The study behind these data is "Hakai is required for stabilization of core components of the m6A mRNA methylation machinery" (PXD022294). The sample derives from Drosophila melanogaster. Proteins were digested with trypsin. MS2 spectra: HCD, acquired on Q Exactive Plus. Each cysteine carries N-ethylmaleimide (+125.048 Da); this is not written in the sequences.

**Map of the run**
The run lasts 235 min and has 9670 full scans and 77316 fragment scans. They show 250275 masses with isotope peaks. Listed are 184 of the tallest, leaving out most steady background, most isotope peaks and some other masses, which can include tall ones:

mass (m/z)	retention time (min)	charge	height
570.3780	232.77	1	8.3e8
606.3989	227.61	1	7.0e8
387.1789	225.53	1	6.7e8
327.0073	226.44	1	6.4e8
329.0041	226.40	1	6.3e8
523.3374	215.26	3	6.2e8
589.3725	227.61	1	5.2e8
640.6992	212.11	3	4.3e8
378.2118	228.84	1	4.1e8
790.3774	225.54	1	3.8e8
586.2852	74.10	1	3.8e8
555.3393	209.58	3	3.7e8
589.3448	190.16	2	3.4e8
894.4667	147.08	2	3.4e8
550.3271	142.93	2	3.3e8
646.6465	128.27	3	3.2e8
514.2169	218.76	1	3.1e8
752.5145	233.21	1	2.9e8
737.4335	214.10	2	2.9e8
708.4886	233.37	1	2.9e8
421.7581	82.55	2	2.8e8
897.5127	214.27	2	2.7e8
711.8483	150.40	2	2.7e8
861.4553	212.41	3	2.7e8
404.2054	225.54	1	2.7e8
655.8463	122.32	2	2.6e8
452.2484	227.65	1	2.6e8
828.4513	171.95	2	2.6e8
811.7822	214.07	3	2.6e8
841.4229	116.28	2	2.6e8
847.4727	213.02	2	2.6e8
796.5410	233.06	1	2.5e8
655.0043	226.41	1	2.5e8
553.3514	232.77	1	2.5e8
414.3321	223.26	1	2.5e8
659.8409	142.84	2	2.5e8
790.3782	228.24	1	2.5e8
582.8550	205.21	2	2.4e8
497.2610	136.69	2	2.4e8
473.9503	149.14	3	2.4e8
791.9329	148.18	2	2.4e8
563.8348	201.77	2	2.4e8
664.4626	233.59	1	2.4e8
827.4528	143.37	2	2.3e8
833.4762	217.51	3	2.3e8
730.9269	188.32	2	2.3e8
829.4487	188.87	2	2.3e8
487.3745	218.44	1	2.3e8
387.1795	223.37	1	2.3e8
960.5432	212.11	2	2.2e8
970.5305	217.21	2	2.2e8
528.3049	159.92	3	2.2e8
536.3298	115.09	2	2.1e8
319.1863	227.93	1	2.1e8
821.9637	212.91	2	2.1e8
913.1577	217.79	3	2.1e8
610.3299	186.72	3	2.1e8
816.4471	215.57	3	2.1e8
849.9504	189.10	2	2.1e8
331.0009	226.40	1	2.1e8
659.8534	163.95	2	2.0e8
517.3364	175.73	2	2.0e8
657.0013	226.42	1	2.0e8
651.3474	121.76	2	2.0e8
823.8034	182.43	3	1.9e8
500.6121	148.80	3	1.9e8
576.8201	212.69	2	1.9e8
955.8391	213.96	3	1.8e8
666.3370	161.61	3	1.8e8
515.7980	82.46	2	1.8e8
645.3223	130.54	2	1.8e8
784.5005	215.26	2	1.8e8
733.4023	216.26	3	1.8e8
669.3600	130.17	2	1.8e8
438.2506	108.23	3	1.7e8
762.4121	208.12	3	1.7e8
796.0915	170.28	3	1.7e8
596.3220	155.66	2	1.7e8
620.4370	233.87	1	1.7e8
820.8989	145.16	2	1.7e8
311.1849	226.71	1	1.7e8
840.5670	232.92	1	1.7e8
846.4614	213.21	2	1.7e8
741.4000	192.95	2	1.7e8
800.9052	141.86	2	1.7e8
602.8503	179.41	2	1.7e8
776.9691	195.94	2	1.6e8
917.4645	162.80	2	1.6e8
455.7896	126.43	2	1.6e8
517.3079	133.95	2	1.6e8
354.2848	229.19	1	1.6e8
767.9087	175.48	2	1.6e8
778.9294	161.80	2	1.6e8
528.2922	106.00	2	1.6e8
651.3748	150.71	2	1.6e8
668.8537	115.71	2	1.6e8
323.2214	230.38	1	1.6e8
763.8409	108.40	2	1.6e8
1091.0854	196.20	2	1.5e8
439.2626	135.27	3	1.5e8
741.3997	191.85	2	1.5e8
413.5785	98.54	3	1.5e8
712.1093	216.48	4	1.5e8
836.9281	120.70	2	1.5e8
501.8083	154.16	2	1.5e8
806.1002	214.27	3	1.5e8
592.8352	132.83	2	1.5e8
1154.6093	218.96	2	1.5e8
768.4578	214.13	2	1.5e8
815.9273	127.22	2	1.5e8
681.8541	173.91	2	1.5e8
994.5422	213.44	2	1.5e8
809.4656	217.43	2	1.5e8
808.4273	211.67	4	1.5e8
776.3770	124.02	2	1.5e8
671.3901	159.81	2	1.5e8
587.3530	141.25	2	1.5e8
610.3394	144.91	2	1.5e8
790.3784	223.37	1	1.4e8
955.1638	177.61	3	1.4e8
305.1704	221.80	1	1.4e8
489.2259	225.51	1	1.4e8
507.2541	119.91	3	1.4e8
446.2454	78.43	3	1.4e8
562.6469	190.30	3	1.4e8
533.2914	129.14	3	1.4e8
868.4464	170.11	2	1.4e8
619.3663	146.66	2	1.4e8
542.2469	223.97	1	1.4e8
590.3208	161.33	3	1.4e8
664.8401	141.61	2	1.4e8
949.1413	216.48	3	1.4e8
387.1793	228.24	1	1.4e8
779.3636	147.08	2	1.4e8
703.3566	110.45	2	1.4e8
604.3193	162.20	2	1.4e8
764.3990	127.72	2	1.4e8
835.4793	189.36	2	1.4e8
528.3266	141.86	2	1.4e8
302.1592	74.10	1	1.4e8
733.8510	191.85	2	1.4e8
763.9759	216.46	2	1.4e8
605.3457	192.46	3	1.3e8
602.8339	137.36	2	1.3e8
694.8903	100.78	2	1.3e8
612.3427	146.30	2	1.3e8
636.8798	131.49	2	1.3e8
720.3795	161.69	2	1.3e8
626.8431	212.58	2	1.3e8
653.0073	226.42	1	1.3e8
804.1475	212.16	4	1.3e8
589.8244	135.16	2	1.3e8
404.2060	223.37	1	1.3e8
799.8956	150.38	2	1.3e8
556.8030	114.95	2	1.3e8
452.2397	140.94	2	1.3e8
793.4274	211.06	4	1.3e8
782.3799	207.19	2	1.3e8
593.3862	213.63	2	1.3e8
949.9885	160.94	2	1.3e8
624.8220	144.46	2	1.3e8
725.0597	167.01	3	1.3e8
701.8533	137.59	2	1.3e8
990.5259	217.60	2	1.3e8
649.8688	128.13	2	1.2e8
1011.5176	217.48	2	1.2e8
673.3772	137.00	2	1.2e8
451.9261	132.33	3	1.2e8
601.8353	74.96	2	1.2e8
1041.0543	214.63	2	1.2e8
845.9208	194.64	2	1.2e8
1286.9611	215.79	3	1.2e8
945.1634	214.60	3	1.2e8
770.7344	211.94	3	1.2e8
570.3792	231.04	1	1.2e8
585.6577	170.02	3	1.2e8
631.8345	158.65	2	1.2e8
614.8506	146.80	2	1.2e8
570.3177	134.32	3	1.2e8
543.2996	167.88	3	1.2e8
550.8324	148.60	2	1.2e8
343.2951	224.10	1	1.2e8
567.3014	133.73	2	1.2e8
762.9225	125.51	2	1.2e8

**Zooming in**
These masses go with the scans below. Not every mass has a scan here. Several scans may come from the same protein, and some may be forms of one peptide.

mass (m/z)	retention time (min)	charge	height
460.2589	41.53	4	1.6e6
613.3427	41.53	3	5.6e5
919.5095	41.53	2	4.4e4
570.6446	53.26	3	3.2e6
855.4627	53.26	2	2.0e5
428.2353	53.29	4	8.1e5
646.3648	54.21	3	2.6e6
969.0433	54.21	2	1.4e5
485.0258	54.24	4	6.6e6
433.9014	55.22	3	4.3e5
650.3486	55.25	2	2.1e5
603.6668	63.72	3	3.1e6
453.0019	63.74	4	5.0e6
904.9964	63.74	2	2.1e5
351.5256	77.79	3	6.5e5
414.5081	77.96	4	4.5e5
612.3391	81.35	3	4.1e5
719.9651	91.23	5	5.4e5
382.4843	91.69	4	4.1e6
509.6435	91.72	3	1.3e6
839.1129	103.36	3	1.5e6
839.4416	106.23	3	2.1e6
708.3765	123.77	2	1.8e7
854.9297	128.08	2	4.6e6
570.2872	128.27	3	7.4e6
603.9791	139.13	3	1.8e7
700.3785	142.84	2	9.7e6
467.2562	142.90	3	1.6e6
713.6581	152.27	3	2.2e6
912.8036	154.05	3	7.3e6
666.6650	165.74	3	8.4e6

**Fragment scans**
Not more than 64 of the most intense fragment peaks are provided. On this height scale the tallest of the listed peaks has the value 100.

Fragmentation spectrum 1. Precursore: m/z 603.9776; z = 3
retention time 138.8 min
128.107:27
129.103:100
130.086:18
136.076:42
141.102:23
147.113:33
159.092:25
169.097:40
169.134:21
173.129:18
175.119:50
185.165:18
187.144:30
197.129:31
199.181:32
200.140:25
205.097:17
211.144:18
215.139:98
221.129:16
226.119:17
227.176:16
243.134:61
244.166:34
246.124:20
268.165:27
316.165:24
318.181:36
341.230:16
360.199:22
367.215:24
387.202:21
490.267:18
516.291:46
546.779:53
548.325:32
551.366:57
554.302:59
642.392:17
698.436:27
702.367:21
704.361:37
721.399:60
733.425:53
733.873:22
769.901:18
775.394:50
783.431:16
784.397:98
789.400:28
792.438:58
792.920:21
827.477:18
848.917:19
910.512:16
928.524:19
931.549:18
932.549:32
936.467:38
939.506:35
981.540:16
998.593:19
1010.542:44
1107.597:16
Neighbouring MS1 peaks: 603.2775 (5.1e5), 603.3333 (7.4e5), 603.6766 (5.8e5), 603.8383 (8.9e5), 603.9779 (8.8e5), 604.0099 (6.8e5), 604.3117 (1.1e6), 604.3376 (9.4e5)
Shortlist: {"LETSSIDKFSWGVANR": "high, 99%"}
Protein: Glutamine synthetase 1, mitochondrial (Gs1, P20477)
Assigned peaks: 175.119 [y1], 360.199 [y3], 516.291 [y5], 702.367 [y6], 789.400 [y7], 936.467 [y8], 733.873 [y13^2], 784.397 [y14^2], 848.917 [y15^2], 243.134 [b2], 775.394 [y14-H2O^2], 215.139 [a2], 159.092 [W immonium]

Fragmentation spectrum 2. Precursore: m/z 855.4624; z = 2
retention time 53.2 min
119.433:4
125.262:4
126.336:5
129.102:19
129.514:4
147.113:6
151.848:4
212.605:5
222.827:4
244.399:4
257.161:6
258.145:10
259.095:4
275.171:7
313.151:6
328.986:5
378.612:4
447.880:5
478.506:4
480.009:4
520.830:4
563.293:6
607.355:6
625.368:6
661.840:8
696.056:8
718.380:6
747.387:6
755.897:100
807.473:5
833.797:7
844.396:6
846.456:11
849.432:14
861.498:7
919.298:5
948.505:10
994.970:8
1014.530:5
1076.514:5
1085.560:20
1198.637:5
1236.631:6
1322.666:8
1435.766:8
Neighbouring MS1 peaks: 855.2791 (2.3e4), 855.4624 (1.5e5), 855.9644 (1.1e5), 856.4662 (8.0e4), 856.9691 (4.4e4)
Shortlist: {"AKPNTIHVSSSEAIQK": "high, 99%"}
Protein: Smallminded, isoform A (smid, Q9VS62)
Assigned peaks: 147.113 [y1], 275.171 [y2], 849.432 [y8], 948.505 [y9], 1085.560 [y10], 1198.637 [y11], 755.897 [y14^2], 625.368 [b6], 861.498 [b8], 1322.666 [b13], 661.840 [b13^2], 1435.766 [b14], 718.380 [b14^2], 129.102 [y1-H2O], 257.161 [y2-H2O], 258.145 [y2-NH3], 747.387 [y14-NH3^2], 607.355 [b6-H2O], 846.456 [p-H2O^2], 313.151 [int. PNT], 563.293 [int. PNTIH]

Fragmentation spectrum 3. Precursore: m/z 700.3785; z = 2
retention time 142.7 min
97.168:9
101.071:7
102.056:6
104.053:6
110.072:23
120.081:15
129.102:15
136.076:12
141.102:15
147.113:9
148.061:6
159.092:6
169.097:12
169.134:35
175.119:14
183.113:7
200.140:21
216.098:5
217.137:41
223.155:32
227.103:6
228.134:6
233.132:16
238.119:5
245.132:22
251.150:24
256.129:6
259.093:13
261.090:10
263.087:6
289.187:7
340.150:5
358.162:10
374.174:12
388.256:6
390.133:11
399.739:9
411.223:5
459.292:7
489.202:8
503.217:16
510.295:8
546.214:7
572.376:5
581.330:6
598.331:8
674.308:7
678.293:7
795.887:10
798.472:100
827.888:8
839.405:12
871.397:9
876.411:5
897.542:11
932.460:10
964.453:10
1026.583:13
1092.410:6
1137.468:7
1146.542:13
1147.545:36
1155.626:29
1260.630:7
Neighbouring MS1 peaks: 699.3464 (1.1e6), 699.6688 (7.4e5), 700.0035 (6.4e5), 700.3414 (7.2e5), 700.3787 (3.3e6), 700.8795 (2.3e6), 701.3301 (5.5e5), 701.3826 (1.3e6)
Shortlist: {"LMEEVPEIAVAAK": "high, 99%"}
Protein: Smallminded, isoform A (smid, Q9VS62)
Assigned peaks: 147.113 [y1], 289.187 [y3], 388.256 [y4], 459.292 [y5], 572.376 [y6], 798.472 [y8], 399.739 [y8^2], 897.542 [y9], 1026.583 [y10], 1155.626 [y11], 245.132 [b2], 374.174 [b3], 503.217 [b4], 129.102 [y1-H2O], 200.140 [y2-H2O], 217.137 [a2], 340.150 [int. EEV-H2O], 358.162 [int. EEV], 390.133 [int. MEE], 411.223 [int. PEIA], 489.202 [int. MEEV], 510.295 [int. PEIAV], 581.330 [int. PEIAVA], 102.056 [E immonium], 104.053 [M immonium]

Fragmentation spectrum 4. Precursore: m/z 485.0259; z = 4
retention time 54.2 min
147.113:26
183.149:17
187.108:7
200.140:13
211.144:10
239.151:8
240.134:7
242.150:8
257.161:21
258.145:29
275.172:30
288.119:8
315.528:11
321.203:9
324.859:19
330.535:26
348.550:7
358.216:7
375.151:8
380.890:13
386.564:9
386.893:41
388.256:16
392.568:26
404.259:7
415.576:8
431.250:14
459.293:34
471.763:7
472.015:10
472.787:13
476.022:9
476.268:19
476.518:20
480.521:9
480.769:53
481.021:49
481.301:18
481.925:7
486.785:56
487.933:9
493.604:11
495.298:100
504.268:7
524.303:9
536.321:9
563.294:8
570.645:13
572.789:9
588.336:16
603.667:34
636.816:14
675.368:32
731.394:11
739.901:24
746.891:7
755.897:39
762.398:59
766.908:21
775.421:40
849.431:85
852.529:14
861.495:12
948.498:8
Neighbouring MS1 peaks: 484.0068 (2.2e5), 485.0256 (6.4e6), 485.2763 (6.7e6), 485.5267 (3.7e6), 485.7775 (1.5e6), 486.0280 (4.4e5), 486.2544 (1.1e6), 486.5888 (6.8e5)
Against scan 2, this peptide measures about 227.16 Da heavier. Shared peaks include that scan's y1, y2, y8, y9 and y14^2. Moved by the same mass, divided by the ion's charge: scan 2's b6 to 852.529 (b8 here), b13^2 to 775.421 (b15^2 here).
Shortlist: {"KVAKPNTIHVSSSEAIQK": "high, 99%"}
Protein: Smallminded, isoform A (smid, Q9VS62)
Assigned peaks: 147.113 [y1], 275.172 [y2], 388.256 [y3], 459.293 [y4], 588.336 [y5], 675.368 [y6], 762.398 [y7], 849.431 [y8], 948.498 [y9], 755.897 [y14^2], 504.268 [y14^3], 570.645 [y16^3], 603.667 [y17^3], 852.529 [b8], 495.298 [b9^2], 330.535 [b9^3], 392.568 [b11^3], 739.901 [b14^2], 493.604 [b14^3], 775.421 [b15^2], 257.161 [y2-H2O], 258.145 [y2-NH3], 746.891 [y14-H2O^2], 211.144 [b2-NH3], 486.785 [b9-NH3^2], 536.321 [b10-NH3^2], 731.394 [b14-NH3^2], 766.908 [b15-NH3^2], 480.521 [p-H2O^4], 480.769 [p-NH3^4], 187.108 [int. VS], 200.140 [int. AK], 242.150 [int. IQ], 288.119 [int. SEA], 375.151 [int. SSEA], 563.294 [int. PNTIH], 481.021 [p-NH3^4 iso1]

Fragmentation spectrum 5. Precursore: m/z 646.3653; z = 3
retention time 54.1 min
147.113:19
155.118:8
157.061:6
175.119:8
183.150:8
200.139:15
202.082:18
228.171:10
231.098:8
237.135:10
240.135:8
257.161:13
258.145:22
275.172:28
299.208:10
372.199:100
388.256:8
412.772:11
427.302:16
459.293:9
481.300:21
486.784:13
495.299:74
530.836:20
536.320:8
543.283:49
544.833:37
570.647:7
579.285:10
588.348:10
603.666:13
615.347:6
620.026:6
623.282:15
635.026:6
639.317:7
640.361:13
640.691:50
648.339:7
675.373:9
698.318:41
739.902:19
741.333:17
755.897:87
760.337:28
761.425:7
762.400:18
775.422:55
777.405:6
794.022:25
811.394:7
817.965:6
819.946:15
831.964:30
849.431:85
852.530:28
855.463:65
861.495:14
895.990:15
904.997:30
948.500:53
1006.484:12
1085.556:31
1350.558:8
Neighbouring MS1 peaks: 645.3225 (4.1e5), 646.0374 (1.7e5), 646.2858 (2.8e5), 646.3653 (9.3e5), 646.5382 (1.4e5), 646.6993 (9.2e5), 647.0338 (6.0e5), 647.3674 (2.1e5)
The same neutral mass as scan 4, at another charge and at about the same time. Shared peaks include that scan's y4, y6, y7, y8, y9, y14^2, y16^3 and y17^3.
Shortlist: {"KVAKPNTIHVSSSEAIQK": "high, 99%"}
Protein: Smallminded, isoform A (smid, Q9VS62)
Assigned peaks: 147.113 [y1], 275.172 [y2], 388.256 [y3], 459.293 [y4], 675.373 [y6], 762.400 [y7], 849.431 [y8], 948.500 [y9], 1085.556 [y10], 543.283 [y10^2], 755.897 [y14^2], 819.946 [y15^2], 855.463 [y16^2], 570.647 [y16^3], 904.997 [y17^2], 603.666 [y17^3], 228.171 [b2], 299.208 [b3], 427.302 [b4], 852.530 [b8], 495.299 [b9^2], 544.833 [b10^2], 588.348 [b11^2], 739.902 [b14^2], 775.422 [b15^2], 831.964 [b16^2], 895.990 [b17^2], 257.161 [y2-H2O], 258.145 [y2-NH3], 486.784 [b9-NH3^2], 536.320 [b10-NH3^2], 640.361 [p-H2O^3], 640.691 [p-NH3^3], 200.139 [int. AK], 237.135 [int. HV]

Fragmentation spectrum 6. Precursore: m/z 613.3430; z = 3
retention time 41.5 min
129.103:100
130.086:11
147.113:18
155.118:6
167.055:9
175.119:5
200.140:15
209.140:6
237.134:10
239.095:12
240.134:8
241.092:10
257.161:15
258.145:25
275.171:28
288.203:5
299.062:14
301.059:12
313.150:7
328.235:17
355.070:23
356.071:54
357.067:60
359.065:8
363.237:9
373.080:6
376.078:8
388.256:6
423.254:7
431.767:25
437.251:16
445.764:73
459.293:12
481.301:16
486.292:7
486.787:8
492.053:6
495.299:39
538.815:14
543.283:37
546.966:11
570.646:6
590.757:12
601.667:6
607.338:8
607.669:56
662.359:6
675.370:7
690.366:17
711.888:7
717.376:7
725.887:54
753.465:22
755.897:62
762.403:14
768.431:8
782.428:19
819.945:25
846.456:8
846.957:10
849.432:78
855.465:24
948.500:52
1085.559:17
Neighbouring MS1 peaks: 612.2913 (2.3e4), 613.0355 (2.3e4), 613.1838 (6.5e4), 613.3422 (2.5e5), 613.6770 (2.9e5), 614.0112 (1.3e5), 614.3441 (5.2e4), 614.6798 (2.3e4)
Against scan 2, this peptide measures about 128.10 Da heavier. Shared peaks include scan 2's y1, y2, y8, y9, y10 and y14^2. Moved by the same mass, divided by the ion's charge: that scan's b6 to 753.465 (b7 here), b13^2 to 725.887 (b14^2 here), b14^2 to 782.428 (b15^2 here).
Shortlist: {"KAKPNTIHVSSSEAIQK": "high, 99%"}
Protein: a variant or close relative of Smallminded, isoform A (smid, Q9VS62)
Assigned peaks: 147.113 [y1], 275.171 [y2], 388.256 [y3], 459.293 [y4], 675.370 [y6], 762.403 [y7], 849.432 [y8], 948.500 [y9], 1085.559 [y10], 543.283 [y10^2], 755.897 [y14^2], 819.945 [y15^2], 546.966 [y15^3], 855.465 [y16^2], 570.646 [y16^3], 200.140 [b2], 328.235 [b3], 753.465 [b7], 445.764 [b8^2], 495.299 [b9^2], 538.815 [b10^2], 690.366 [b13^2], 725.887 [b14^2], 782.428 [b15^2], 846.456 [b16^2], 129.103 [y1-H2O], 130.086 [y1-NH3], 257.161 [y2-H2O], 258.145 [y2-NH3], 846.957 [y16-NH3^2], 437.251 [b8-NH3^2], 486.292 [b9-H2O^2], 486.787 [b9-NH3^2], 717.376 [b14-NH3^2], 607.338 [p-H2O^3], 607.669 [p-NH3^3], 209.140 [int. HV-CO], 237.134 [int. HV], 313.150 [int. PNT], 662.359 [int. PNTIHV]

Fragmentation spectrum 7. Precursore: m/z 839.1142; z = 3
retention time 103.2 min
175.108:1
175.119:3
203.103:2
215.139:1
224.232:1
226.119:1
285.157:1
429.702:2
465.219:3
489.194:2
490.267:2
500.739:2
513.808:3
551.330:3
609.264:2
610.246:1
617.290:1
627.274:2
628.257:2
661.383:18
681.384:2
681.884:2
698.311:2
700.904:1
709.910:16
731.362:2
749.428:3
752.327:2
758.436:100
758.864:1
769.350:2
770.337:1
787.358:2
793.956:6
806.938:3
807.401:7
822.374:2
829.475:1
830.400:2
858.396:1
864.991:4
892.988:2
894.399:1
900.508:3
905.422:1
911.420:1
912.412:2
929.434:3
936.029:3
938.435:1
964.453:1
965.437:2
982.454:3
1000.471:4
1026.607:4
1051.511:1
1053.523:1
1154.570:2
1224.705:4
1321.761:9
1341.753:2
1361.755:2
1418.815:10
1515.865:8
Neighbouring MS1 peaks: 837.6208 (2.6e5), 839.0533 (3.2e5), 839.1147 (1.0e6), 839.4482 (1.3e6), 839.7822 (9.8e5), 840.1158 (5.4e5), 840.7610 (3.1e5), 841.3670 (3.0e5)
Shortlist: {"TTNGDGVAAAAAPPPPTPAVQGSALKR": "high, 99%"}
Protein: Smallminded, isoform A (smid, Q9VS62)
Assigned peaks: 175.119 [y1], 1026.607 [y10], 513.808 [y10^2], 1224.705 [y12], 1321.761 [y13], 661.383 [y13^2], 1418.815 [y14], 709.910 [y14^2], 1515.865 [y15], 758.436 [y15^2], 793.956 [y16^2], 829.475 [y17^2], 864.991 [y18^2], 900.508 [y19^2], 936.029 [y20^2], 203.103 [b2], 489.194 [b5], 787.358 [b9], 858.396 [b10], 929.434 [b11], 1000.471 [b12], 700.904 [y14-H2O^2], 749.428 [y15-H2O^2], 627.274 [b7-H2O], 628.257 [b7-NH3], 698.311 [b8-H2O], 769.350 [b9-H2O], 770.337 [b9-NH3], 911.420 [b11-H2O], 912.412 [b11-NH3], 982.454 [b12-H2O], 175.108 [a2], 830.400 [a10], 285.157 [int. VQG], 490.267 [int. PPPPT]

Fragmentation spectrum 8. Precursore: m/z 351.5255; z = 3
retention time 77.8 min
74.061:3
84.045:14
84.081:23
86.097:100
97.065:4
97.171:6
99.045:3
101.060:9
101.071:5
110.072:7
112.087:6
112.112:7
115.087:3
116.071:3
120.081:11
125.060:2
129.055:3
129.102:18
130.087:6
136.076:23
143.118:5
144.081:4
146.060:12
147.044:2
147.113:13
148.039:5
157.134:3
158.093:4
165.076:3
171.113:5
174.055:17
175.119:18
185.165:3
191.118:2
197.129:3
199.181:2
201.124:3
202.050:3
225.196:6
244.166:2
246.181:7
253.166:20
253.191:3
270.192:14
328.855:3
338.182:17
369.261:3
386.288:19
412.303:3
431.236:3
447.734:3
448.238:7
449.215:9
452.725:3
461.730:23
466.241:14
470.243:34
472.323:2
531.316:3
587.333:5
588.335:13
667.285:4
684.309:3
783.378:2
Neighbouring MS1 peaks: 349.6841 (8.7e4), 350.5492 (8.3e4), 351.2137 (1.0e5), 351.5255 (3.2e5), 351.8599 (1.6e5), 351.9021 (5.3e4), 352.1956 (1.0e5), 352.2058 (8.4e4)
Shortlist: no reliable match

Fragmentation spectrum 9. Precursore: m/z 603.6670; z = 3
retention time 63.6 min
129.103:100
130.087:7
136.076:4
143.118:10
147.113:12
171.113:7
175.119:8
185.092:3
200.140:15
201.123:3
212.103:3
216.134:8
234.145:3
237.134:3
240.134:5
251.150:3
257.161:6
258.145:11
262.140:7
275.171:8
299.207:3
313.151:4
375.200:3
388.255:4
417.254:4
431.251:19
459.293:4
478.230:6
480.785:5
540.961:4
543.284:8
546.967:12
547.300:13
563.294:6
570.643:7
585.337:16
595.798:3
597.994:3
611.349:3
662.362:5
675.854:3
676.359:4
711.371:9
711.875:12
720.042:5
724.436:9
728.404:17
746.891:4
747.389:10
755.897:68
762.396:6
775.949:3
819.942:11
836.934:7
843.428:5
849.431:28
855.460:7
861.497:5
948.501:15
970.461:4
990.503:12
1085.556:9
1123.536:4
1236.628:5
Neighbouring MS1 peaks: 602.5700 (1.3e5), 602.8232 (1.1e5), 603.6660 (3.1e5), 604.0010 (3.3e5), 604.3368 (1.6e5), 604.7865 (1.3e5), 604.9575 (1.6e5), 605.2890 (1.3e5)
Compared with scan 2, the neutral mass is about 99.07 Da heavier. Shared peaks include scan 2's y1, y2, y8, y9, y10 and y14^2. Moved by the same mass, divided by the ion's charge: scan 2's b6 to 724.436 (b7 here), b13^2 to 711.371 (b14^2 here).
Shortlist: {"VAKPNTIHVSSSEAIQK": "high, 99%"}
Protein: Smallminded, isoform A (smid, Q9VS62)
Assigned peaks: 147.113 [y1], 275.171 [y2], 388.255 [y3], 459.293 [y4], 762.396 [y7], 849.431 [y8], 948.501 [y9], 1085.556 [y10], 543.284 [y10^2], 755.897 [y14^2], 819.942 [y15^2], 546.967 [y15^3], 855.460 [y16^2], 570.643 [y16^3], 171.113 [b2], 299.207 [b3], 611.349 [b6], 724.436 [b7], 861.497 [b8], 431.251 [b8^2], 480.785 [b9^2], 675.854 [b13^2], 711.371 [b14^2], 129.103 [y1-H2O], 130.087 [y1-NH3], 257.161 [y2-H2O], 258.145 [y2-NH3], 746.891 [y14-H2O^2], 747.389 [y14-NH3^2], 143.118 [a2], 597.994 [p-NH3^3], 200.140 [int. AK], 212.103 [int. PN], 237.134 [int. HV], 251.150 [int. IH], 313.151 [int. PNT], 563.294 [int. PNTIH], 662.362 [int. PNTIHV], 547.300 [y15^3 iso1], 676.359 [b13^2 iso1], 711.875 [b14^2 iso1]

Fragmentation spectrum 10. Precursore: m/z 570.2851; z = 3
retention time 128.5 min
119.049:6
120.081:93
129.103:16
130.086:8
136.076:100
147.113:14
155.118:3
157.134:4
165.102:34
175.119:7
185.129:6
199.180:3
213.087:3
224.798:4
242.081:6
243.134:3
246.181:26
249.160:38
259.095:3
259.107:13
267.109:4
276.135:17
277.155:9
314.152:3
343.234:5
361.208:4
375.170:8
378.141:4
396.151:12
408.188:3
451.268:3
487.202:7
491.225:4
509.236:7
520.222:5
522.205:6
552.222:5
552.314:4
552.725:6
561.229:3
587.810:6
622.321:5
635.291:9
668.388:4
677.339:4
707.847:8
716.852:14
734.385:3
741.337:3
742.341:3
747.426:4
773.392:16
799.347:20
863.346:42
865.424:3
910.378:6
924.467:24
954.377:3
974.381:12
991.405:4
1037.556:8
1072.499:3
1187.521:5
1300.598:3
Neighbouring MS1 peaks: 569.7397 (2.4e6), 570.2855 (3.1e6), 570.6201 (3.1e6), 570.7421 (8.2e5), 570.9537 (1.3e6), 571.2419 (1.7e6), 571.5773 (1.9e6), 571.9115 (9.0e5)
Shortlist: {"YLEEHIGETYLDVK": "high, 99%"}
Protein: Smallminded, isoform A (smid, Q9VS62)
Assigned peaks: 147.113 [y1], 246.181 [y2], 361.208 [y3], 924.467 [y8], 1037.556 [y9], 587.810 [y10^2], 716.852 [y12^2], 773.392 [y13^2], 277.155 [b2], 1072.499 [b9], 129.103 [y1-H2O], 130.086 [y1-NH3], 707.847 [y12-H2O^2], 249.160 [a2], 378.141 [int. EEH-H2O], 396.151 [int. EEH], 509.236 [int. LEEH], 136.076 [Y immonium]

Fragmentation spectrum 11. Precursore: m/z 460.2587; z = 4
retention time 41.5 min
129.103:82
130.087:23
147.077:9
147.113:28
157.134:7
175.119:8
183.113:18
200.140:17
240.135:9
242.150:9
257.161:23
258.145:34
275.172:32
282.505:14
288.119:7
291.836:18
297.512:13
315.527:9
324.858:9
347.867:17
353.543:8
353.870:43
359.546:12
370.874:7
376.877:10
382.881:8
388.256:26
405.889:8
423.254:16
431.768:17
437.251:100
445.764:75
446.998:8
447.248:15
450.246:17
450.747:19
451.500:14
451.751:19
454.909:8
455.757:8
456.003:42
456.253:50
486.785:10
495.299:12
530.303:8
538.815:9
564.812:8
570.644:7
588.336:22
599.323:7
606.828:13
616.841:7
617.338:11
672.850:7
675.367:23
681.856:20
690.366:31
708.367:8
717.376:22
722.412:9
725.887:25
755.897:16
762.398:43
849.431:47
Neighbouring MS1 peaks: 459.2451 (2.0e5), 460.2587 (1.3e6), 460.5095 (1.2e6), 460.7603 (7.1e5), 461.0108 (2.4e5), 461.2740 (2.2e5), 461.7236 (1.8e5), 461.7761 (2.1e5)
Same neutral mass as scan 6, in a different charge state and at about the same time. Recurring here: scan 6's y1, y2, y3, y6, y7, y8, y14^2 and y16^3.
Shortlist: {"KAKPNTIHVSSSEAIQK": "high, 99%"}
Protein: a variant or close relative of Smallminded, isoform A (smid, Q9VS62)
Assigned peaks: 147.113 [y1], 275.172 [y2], 388.256 [y3], 588.336 [y5], 675.367 [y6], 762.398 [y7], 849.431 [y8], 755.897 [y14^2], 570.644 [y16^3], 200.140 [b2], 445.764 [b8^2], 297.512 [b8^3], 495.299 [b9^2], 538.815 [b10^2], 359.546 [b10^3], 690.366 [b13^2], 725.887 [b14^2], 129.103 [y1-H2O], 130.087 [y1-NH3], 257.161 [y2-H2O], 258.145 [y2-NH3], 183.113 [b2-NH3], 437.251 [b8-NH3^2], 486.785 [b9-NH3^2], 530.303 [b10-NH3^2], 616.841 [b12-H2O^2], 617.338 [b12-NH3^2], 681.856 [b13-NH3^2], 717.376 [b14-NH3^2], 455.757 [p-H2O^4], 456.003 [p-NH3^4], 242.150 [int. IQ], 288.119 [int. SEA], 456.253 [p-NH3^4 iso1]

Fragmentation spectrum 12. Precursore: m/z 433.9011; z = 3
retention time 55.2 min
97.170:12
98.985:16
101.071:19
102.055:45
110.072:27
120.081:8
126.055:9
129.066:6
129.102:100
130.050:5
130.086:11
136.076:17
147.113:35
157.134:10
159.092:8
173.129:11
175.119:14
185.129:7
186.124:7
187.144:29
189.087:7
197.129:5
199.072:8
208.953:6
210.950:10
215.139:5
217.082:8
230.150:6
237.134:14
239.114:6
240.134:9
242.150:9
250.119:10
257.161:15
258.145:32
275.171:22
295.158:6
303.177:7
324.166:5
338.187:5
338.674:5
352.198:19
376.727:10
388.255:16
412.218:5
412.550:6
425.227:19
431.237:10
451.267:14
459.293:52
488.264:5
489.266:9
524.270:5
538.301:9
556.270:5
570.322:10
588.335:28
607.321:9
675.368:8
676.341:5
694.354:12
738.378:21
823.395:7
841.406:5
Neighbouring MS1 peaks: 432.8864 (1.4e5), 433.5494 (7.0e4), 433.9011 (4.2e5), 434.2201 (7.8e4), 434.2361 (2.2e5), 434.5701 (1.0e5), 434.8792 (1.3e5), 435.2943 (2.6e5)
Against scan 2, the neutral mass is about 410.23 Da lighter. The peaks in common include that scan's y1 and y2. Moved by the same mass: that scan's b6 to 215.139 (b2 here), b8 to 451.267 (b4 here).
Shortlist: {"TIHVSSSEAIQK": "high, 99%"}
Protein: Smallminded, isoform A (smid, Q9VS62)
Assigned peaks: 147.113 [y1], 275.171 [y2], 388.255 [y3], 459.293 [y4], 230.150 [y4^2], 588.335 [y5], 675.368 [y6], 338.187 [y6^2], 215.139 [b2], 352.198 [b3], 451.267 [b4], 538.301 [b5], 841.406 [b8], 129.102 [y1-H2O], 130.086 [y1-NH3], 257.161 [y2-H2O], 258.145 [y2-NH3], 570.322 [y5-H2O], 197.129 [b2-H2O], 607.321 [b6-H2O], 694.354 [b7-H2O], 823.395 [b8-H2O], 187.144 [a2], 157.134 [int. AI-CO], 185.129 [int. AI], 189.087 [int. SE-CO], 199.072 [int. SE-H2O], 217.082 [int. SE], 237.134 [int. HV], 242.150 [int. IQ], 324.166 [int. HVS], 101.071 [Q immonium], 102.055 [E immonium], 110.072 [H immonium]

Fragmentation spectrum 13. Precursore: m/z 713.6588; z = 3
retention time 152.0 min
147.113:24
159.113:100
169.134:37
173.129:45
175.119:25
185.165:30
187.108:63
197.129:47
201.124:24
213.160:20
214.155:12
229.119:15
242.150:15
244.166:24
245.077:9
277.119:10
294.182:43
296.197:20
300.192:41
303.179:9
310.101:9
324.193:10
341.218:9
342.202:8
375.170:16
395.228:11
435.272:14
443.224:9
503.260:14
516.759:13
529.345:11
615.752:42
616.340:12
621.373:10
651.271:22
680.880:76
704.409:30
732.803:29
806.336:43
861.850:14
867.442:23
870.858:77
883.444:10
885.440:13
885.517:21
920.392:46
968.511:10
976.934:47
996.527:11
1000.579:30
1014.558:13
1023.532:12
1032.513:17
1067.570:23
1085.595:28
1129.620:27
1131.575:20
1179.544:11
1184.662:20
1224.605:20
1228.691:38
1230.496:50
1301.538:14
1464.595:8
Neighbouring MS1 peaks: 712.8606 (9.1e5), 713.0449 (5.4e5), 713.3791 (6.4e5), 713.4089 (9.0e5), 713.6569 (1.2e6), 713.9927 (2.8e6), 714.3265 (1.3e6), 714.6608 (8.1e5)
Shortlist: unassigned
Some peaks fit a peptide that may have been co-isolated: PVVEGSDLVLLQR, 2+, precursor 712.91. Ions: 175.119 [y1], 197.129 [b2], 296.197 [b3], 303.179 [y2], 529.345 [y4], 1000.579 [y9], 1129.620 [y10], 1228.691 [y11]

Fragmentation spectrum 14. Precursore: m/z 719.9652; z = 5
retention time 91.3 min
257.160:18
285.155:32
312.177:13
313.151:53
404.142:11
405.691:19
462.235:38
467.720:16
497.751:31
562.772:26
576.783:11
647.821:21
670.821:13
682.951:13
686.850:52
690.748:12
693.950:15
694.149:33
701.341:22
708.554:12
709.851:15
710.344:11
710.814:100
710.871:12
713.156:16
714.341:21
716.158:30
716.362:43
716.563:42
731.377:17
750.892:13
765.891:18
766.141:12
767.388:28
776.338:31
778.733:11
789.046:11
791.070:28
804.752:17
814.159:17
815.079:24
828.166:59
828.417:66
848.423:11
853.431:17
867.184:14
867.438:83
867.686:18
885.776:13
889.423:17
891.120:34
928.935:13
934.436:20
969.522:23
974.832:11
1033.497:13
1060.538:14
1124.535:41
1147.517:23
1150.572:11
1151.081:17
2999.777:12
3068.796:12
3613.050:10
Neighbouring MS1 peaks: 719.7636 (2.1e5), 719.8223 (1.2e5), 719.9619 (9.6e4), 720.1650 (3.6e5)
Shortlist: no confident match

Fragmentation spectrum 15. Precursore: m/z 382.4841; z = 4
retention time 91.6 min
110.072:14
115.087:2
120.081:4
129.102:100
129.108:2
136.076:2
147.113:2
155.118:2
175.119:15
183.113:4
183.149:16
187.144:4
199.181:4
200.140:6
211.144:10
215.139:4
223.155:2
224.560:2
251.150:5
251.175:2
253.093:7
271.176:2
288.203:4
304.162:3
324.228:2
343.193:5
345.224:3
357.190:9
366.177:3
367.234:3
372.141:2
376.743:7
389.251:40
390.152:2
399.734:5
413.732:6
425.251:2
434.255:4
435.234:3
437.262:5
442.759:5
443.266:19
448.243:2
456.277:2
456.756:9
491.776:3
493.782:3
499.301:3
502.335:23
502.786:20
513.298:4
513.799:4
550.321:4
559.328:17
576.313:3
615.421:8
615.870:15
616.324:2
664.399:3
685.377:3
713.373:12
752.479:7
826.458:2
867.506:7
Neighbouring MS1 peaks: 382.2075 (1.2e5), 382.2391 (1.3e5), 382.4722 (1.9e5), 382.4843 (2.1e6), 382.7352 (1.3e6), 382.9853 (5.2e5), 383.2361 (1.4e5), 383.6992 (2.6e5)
Shortlist: {"AKPLLHDHLITIR": "high, 99%"}
Protein: Smallminded, isoform A (smid, Q9VS62)
Assigned peaks: 175.119 [y1], 288.203 [y2], 389.251 [y3], 502.335 [y4], 615.421 [y5], 752.479 [y6], 376.743 [y6^2], 867.506 [y7], 434.255 [y7^2], 502.786 [y8^2], 559.328 [y9^2], 615.870 [y10^2], 664.399 [y11^2], 443.266 [y11^3], 200.140 [b2], 456.756 [b8^2], 513.298 [b9^2], 271.176 [y2-NH3], 425.251 [y7-H2O^2], 493.782 [y8-H2O^2], 550.321 [y9-H2O^2], 183.113 [b2-NH3], 448.243 [b8-NH3^2], 183.149 [int. PL-CO], 187.144 [int. IT-CO], 211.144 [int. PL], 215.139 [int. IT], 223.155 [int. LH-CO], 251.150 [int. LH], 253.093 [int. HD], 324.228 [int. PLL], 366.177 [int. LHD], 390.152 [int. HDH], 576.313 [int. PLLHD], 713.373 [int. PLLHDH], 110.072 [H immonium], 513.799 [b9^2 iso1]

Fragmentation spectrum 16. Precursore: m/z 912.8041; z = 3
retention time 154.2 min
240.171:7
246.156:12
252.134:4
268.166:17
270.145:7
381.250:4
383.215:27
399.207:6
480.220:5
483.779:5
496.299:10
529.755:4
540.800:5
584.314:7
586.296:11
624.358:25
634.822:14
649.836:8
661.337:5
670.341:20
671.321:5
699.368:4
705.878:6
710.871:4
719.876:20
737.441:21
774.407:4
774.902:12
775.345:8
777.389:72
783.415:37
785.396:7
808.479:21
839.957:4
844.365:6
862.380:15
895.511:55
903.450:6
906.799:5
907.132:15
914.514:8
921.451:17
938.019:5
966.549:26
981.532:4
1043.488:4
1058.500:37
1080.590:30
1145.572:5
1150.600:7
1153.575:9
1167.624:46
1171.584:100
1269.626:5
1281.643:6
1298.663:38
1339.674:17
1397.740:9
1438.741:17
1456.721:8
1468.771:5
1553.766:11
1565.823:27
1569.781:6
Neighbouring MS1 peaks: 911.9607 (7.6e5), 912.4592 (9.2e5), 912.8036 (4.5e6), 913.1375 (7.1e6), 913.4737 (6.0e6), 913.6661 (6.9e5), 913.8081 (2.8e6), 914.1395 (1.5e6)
Shortlist: unidentified

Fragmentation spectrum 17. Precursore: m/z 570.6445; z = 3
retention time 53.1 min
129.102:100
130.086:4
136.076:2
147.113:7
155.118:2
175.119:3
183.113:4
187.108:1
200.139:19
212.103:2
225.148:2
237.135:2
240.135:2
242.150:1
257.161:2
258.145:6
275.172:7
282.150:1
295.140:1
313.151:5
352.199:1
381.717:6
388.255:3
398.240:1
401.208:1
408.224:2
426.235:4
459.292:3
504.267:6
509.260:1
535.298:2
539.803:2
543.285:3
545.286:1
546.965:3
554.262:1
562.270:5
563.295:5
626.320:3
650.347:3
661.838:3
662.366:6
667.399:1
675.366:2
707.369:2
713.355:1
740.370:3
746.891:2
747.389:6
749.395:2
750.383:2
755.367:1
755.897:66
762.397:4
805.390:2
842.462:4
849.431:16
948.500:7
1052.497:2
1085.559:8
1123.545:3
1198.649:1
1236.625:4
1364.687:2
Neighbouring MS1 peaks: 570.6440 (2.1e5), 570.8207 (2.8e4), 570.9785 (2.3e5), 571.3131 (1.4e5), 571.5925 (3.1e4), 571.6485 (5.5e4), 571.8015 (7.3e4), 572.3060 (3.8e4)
The same neutral mass as scan 2, at another charge and at about the same time. Recurring here: that scan's b13^2, y1, y2, y8, y9, y10, y11 and y14^2.
Shortlist: {"AKPNTIHVSSSEAIQK": "high, 99%"}
Protein: Smallminded, isoform A (smid, Q9VS62)
Assigned peaks: 147.113 [y1], 275.172 [y2], 388.255 [y3], 459.292 [y4], 675.366 [y6], 762.397 [y7], 849.431 [y8], 948.500 [y9], 1085.559 [y10], 543.285 [y10^2], 1198.649 [y11], 650.347 [y12^2], 707.369 [y13^2], 755.897 [y14^2], 504.267 [y14^3], 546.965 [y15^3], 200.139 [b2], 381.717 [b7^2], 626.320 [b12^2], 661.838 [b13^2], 129.102 [y1-H2O], 130.086 [y1-NH3], 257.161 [y2-H2O], 258.145 [y2-NH3], 746.891 [y14-H2O^2], 747.389 [y14-NH3^2], 183.113 [b2-NH3], 187.108 [int. VS], 212.103 [int. PN], 237.135 [int. HV], 242.150 [int. IQ], 295.140 [int. PNT-H2O], 313.151 [int. PNT], 352.199 [int. TIH], 426.235 [int. PNTI], 563.295 [int. PNTIH], 662.366 [int. PNTIHV]

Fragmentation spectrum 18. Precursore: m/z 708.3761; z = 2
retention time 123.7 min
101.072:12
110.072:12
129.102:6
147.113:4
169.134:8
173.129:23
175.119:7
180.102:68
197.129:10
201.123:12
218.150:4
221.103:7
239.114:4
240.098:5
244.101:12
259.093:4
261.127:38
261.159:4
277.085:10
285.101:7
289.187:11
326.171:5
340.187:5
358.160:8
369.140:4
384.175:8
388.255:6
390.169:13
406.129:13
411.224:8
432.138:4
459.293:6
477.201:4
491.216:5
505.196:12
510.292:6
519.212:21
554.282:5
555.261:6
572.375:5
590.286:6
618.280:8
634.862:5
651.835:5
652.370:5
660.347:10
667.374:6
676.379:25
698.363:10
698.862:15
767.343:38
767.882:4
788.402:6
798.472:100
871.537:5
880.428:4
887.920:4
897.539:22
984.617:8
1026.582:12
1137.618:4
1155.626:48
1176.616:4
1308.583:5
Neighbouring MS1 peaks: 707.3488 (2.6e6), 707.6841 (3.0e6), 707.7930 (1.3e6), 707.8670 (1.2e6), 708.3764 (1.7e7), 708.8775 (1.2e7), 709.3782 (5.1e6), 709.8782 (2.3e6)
Relative to scan 3, this peptide measures about 16.00 Da heavier. Shared peaks include that scan's y3, y4, y5, y6, y8, y9, y10 and y11. Moved by the same mass: that scan's b2 to 261.127, b3 to 390.169, b4 to 519.212.
Shortlist: {"LM(ox)EEVPEIAVAAK": "high, 99%"}
Protein: Smallminded, isoform A (smid, Q9VS62)
Assigned peaks: 147.113 [y1], 218.150 [y2], 289.187 [y3], 388.255 [y4], 459.293 [y5], 572.375 [y6], 798.472 [y8], 897.539 [y9], 1026.582 [y10], 1155.626 [y11], 651.835 [y12^2], 261.127 [b2], 390.169 [b3], 519.212 [b4], 618.280 [b5], 129.102 [y1-H2O], 201.123 [y2-NH3], 1137.618 [y11-H2O], 197.129 [b2-CH4SO], 326.171 [b3-CH4SO], 554.282 [b5-CH4SO], 491.216 [a4], 590.286 [a5], 676.379 [p-CH4SO^2], 259.093 [int. EE], 277.085 [int. M(ox)E], 340.187 [int. PEI], 358.160 [int. EEV], 406.129 [int. M(ox)EE], 411.224 [int. PEIA], 505.196 [int. M(ox)EEV], 510.292 [int. PEIAV]

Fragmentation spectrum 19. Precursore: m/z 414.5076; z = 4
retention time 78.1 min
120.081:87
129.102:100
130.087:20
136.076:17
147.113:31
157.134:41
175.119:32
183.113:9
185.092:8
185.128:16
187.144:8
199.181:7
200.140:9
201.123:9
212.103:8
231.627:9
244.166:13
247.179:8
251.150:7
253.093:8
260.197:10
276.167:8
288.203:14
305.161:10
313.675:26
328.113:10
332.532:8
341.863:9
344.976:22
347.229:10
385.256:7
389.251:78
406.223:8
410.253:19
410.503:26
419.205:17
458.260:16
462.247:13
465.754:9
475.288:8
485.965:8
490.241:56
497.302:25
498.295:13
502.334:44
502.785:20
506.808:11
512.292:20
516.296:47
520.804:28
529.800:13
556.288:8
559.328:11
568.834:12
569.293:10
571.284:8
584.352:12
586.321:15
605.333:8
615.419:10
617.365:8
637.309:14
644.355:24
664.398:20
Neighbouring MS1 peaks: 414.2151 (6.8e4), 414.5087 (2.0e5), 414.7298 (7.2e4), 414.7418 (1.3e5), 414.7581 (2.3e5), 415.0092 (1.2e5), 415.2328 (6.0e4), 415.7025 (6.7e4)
Compared with scan 15, this peptide measures about 128.09 Da heavier. The peaks in common include that scan's y1, y2, y3, y4, y5, y8^2, y9^2 and y11^2. Moved by the same mass, divided by the ion's charge: scan 15's b8^2 to 520.804 (b9^2 here), y11^3 to 485.965 (y12^3 here).
Shortlist: {"KAKPLLHDHLITIR": "high, 99%"}
Protein: Smallminded, isoform A (smid, Q9VS62)
Assigned peaks: 175.119 [y1], 288.203 [y2], 389.251 [y3], 502.334 [y4], 615.419 [y5], 502.785 [y8^2], 559.328 [y9^2], 664.398 [y11^2], 485.965 [y12^3], 200.140 [b2], 520.804 [b9^2], 183.113 [b2-NH3], 512.292 [b9-NH3^2], 568.834 [b10-NH3^2], 410.253 [p-NH3^4], 410.503 [p-NH3^4 iso1]

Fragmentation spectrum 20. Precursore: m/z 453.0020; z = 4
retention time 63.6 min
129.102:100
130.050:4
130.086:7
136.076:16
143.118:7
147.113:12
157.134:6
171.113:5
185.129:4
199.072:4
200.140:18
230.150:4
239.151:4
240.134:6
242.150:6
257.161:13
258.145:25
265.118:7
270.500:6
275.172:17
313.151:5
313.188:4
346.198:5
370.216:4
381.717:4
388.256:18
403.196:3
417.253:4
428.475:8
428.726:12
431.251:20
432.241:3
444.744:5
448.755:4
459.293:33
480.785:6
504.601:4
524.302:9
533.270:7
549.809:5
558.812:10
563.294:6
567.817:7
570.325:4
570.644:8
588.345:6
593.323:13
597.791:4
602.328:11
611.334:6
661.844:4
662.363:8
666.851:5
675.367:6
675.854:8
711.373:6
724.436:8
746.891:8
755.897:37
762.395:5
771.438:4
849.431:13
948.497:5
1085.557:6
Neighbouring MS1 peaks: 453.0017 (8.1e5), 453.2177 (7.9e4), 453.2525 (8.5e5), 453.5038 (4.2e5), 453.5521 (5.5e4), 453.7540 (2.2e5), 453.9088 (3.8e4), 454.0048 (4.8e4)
The same neutral mass as scan 9, in a different charge state and at about the same time. Recurring here: scan 9's y3, y4, y7, y8, y9, y10, y14^2 and y16^3.
Shortlist: {"VAKPNTIHVSSSEAIQK": "high, 99%"}
Protein: Smallminded, isoform A (smid, Q9VS62)
Assigned peaks: 147.113 [y1], 275.172 [y2], 388.256 [y3], 459.293 [y4], 230.150 [y4^2], 675.367 [y6], 762.395 [y7], 849.431 [y8], 948.497 [y9], 1085.557 [y10], 755.897 [y14^2], 570.644 [y16^3], 171.113 [b2], 724.436 [b7], 431.251 [b8^2], 480.785 [b9^2], 524.302 [b10^2], 567.817 [b11^2], 611.334 [b12^2], 675.854 [b13^2], 711.373 [b14^2], 129.102 [y1-H2O], 130.086 [y1-NH3], 257.161 [y2-H2O], 258.145 [y2-NH3], 570.325 [y5-H2O], 746.891 [y14-H2O^2], 558.812 [b11-H2O^2], 602.328 [b12-H2O^2], 666.851 [b13-H2O^2], 143.118 [a2], 157.134 [int. AI-CO], 185.129 [int. AI], 200.140 [int. AK], 242.150 [int. IQ], 313.151 [int. PNT], 313.188 [int. AIQ], 563.294 [int. PNTIH], 662.363 [int. PNTIHV]

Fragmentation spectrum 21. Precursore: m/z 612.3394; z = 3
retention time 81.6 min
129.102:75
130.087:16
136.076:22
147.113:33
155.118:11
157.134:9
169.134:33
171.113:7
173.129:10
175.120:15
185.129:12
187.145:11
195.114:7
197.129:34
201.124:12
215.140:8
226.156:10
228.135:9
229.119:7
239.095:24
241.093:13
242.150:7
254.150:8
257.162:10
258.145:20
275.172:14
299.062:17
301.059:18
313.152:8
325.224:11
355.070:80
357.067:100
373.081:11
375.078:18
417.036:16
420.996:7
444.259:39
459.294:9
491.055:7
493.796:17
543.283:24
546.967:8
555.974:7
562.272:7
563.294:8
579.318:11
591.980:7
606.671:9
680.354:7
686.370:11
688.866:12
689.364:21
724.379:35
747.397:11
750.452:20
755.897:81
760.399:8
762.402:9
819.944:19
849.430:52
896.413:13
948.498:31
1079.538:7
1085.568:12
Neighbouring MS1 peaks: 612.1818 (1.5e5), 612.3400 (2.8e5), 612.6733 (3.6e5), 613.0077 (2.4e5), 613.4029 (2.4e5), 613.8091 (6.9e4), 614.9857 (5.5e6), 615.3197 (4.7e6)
Compared with scan 9, this peptide measures about 26.02 Da heavier. Recurring here: that scan's y7, y8, y9, y10, y10^2, y14^2, y15^2 and y15^3. Moved by the same mass, divided by the ion's charge: scan 9's b2 to 197.129, b3 to 325.224, b7 to 750.452, b8^2 to 444.259, b9^2 to 493.796.
Shortlist: {"(+26)-VAKPNTIHVSSSEAIQK": "medium, 75%", "something unlisted": "very low, 25%"}
Protein: Smallminded, isoform A (smid, Q9VS62), if the peptide is right
Assigned peaks: 147.113 [y1], 275.172 [y2], 459.294 [y4], 762.402 [y7], 849.430 [y8], 948.498 [y9], 1085.568 [y10], 543.283 [y10^2], 755.897 [y14^2], 819.944 [y15^2], 546.967 [y15^3], 197.129 [b2], 325.224 [b3], 750.452 [b7], 444.259 [b8^2], 493.796 [b9^2], 688.866 [b13^2], 724.379 [b14^2], 129.102 [y1-H2O], 130.087 [y1-NH3], 257.162 [y2-H2O], 258.145 [y2-NH3], 680.354 [b13-NH3^2], 169.134 [a2], 606.671 [p-NH3^3], 157.134 [int. AI-CO], 185.129 [int. AI], 187.145 [int. TI-CO], 215.140 [int. TI], 226.156 [int. KP], 242.150 [int. IQ], 313.152 [int. PNT], 563.294 [int. PNTIH]

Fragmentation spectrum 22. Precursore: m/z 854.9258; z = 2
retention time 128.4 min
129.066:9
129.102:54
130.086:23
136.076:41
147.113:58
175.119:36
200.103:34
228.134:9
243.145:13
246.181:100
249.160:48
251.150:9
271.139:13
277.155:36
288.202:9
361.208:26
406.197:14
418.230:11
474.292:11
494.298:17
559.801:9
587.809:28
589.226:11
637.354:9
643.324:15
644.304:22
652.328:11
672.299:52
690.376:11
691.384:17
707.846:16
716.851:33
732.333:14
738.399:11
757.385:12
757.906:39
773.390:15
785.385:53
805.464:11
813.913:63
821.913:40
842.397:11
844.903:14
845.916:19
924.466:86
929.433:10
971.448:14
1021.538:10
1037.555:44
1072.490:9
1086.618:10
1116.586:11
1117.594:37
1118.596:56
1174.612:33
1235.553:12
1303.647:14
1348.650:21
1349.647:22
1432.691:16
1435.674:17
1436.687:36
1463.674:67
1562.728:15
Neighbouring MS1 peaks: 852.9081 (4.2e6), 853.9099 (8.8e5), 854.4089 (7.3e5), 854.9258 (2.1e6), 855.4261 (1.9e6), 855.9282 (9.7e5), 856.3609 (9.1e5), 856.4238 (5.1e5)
The same neutral mass as scan 10, in a different charge state and at about the same time. Recurring here: scan 10's y1, y2, y3, y8, y9, y10^2, y12^2 and y13^2.
Shortlist: {"YLEEHIGETYLDVK": "high, 99%"}
Protein: Smallminded, isoform A (smid, Q9VS62)
Assigned peaks: 147.113 [y1], 246.181 [y2], 361.208 [y3], 474.292 [y4], 637.354 [y5], 738.399 [y6], 924.466 [y8], 1037.555 [y9], 1174.612 [y10], 587.809 [y10^2], 1303.647 [y11], 652.328 [y11^2], 1432.691 [y12], 716.851 [y12^2], 773.390 [y13^2], 277.155 [b2], 406.197 [b3], 672.299 [b5], 785.385 [b6], 842.397 [b7], 971.448 [b8], 1072.490 [b9], 1235.553 [b10], 1348.650 [b11], 1463.674 [b12], 732.333 [b12^2], 1562.728 [b13], 129.102 [y1-H2O], 130.086 [y1-NH3], 643.324 [y11-H2O^2], 707.846 [y12-H2O^2], 249.160 [a2], 644.304 [a5], 757.385 [a6], 1435.674 [a12], 845.916 [p-H2O^2], 251.150 [int. HI], 136.076 [Y immonium], 1349.647 [b11 iso1]

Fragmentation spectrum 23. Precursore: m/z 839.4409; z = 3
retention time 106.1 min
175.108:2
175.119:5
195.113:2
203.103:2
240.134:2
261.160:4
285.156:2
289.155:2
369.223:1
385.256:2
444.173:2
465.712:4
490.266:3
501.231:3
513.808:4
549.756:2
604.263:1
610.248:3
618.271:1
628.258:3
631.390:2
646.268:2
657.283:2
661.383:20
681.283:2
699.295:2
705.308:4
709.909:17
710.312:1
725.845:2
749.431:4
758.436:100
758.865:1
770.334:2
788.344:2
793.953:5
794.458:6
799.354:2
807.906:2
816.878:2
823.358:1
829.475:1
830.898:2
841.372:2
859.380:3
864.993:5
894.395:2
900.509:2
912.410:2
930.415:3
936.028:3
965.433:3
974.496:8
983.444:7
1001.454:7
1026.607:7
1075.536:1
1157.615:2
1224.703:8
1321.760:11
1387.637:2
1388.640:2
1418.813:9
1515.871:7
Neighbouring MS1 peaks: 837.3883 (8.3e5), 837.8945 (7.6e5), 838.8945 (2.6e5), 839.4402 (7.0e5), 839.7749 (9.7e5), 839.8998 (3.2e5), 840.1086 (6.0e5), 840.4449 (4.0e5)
Compared with scan 7, this peptide measures about 0.98 Da heavier. The peaks in common include scan 7's y14^2, y15, y15^2, y16^2, y17^2, y18^2, y19^2 and y20^2. Shifted by that mass: that scan's b9 to 788.344, b10 to 859.380, b11 to 930.415, b12 to 1001.454.
Shortlist: {"TTN(deam)GDGVAAAAAPPPPTPAVQGSALKR": "fairly high, 90%"}
Protein: Smallminded, isoform A (smid, Q9VS62)
Assigned peaks: 175.119 [y1], 631.390 [y6], 1026.607 [y10], 513.808 [y10^2], 1224.703 [y12], 1321.760 [y13], 661.383 [y13^2], 1418.813 [y14], 709.909 [y14^2], 1515.871 [y15], 758.436 [y15^2], 793.953 [y16^2], 829.475 [y17^2], 864.993 [y18^2], 900.509 [y19^2], 936.028 [y20^2], 1157.615 [y25^2], 203.103 [b2], 646.268 [b7], 788.344 [b9], 859.380 [b10], 930.415 [b11], 1001.454 [b12], 749.431 [y15-H2O^2], 628.258 [b7-H2O], 699.295 [b8-H2O], 770.334 [b9-H2O], 841.372 [b10-H2O], 912.410 [b11-H2O], 983.444 [b12-H2O], 175.108 [a2], 618.271 [a7], 195.113 [int. PP], 240.134 [int. AAP], 285.156 [int. VQG], 490.266 [int. PPPPT], 794.458 [y16^2 iso1]

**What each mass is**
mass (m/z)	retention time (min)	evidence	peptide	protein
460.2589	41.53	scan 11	KAKPNTIHVSSSEAIQK	a variant or close relative of smid
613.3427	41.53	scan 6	KAKPNTIHVSSSEAIQK	a variant or close relative of smid
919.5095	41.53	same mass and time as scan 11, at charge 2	KAKPNTIHVSSSEAIQK	a variant or close relative of smid
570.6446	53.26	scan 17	AKPNTIHVSSSEAIQK	smid
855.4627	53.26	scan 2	AKPNTIHVSSSEAIQK	smid
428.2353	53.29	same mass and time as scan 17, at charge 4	AKPNTIHVSSSEAIQK	smid
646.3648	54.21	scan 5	KVAKPNTIHVSSSEAIQK	smid
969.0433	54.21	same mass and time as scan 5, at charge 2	KVAKPNTIHVSSSEAIQK	smid
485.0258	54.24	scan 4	KVAKPNTIHVSSSEAIQK	smid
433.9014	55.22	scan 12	TIHVSSSEAIQK	smid
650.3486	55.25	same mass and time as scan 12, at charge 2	TIHVSSSEAIQK	smid
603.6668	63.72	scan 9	VAKPNTIHVSSSEAIQK	smid
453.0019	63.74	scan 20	VAKPNTIHVSSSEAIQK	smid
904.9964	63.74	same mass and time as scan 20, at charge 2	VAKPNTIHVSSSEAIQK	smid
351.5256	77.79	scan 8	not assigned	-
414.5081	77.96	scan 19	KAKPLLHDHLITIR	smid
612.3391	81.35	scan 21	(+26)-VAKPNTIHVSSSEAIQK (uncertain)	smid, if the peptide is right
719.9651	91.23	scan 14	not assigned	-
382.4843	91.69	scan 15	AKPLLHDHLITIR	smid
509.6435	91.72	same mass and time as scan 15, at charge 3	AKPLLHDHLITIR	smid
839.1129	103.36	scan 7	TTNGDGVAAAAAPPPPTPAVQGSALKR	smid
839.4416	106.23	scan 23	TTN(deam)GDGVAAAAAPPPPTPAVQGSALKR	smid
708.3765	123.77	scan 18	LM(ox)EEVPEIAVAAK	smid
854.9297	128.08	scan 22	YLEEHIGETYLDVK	smid
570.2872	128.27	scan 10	YLEEHIGETYLDVK	smid
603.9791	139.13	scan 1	LETSSIDKFSWGVANR	Gs1
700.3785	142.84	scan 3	LMEEVPEIAVAAK	smid
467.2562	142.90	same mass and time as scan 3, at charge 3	LMEEVPEIAVAAK	smid
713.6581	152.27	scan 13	not assigned	-
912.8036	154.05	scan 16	not assigned	-
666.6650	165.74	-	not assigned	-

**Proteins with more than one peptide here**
- Scans 2, 3, 4, 5, 6, 7, 9, 10, 11, 12, 15, 17, 18, 19, 20, 22 and 23: 10 peptides of Smallminded, isoform A (smid, Q9VS62) or of its close relatives. Scan 21 may belong here too.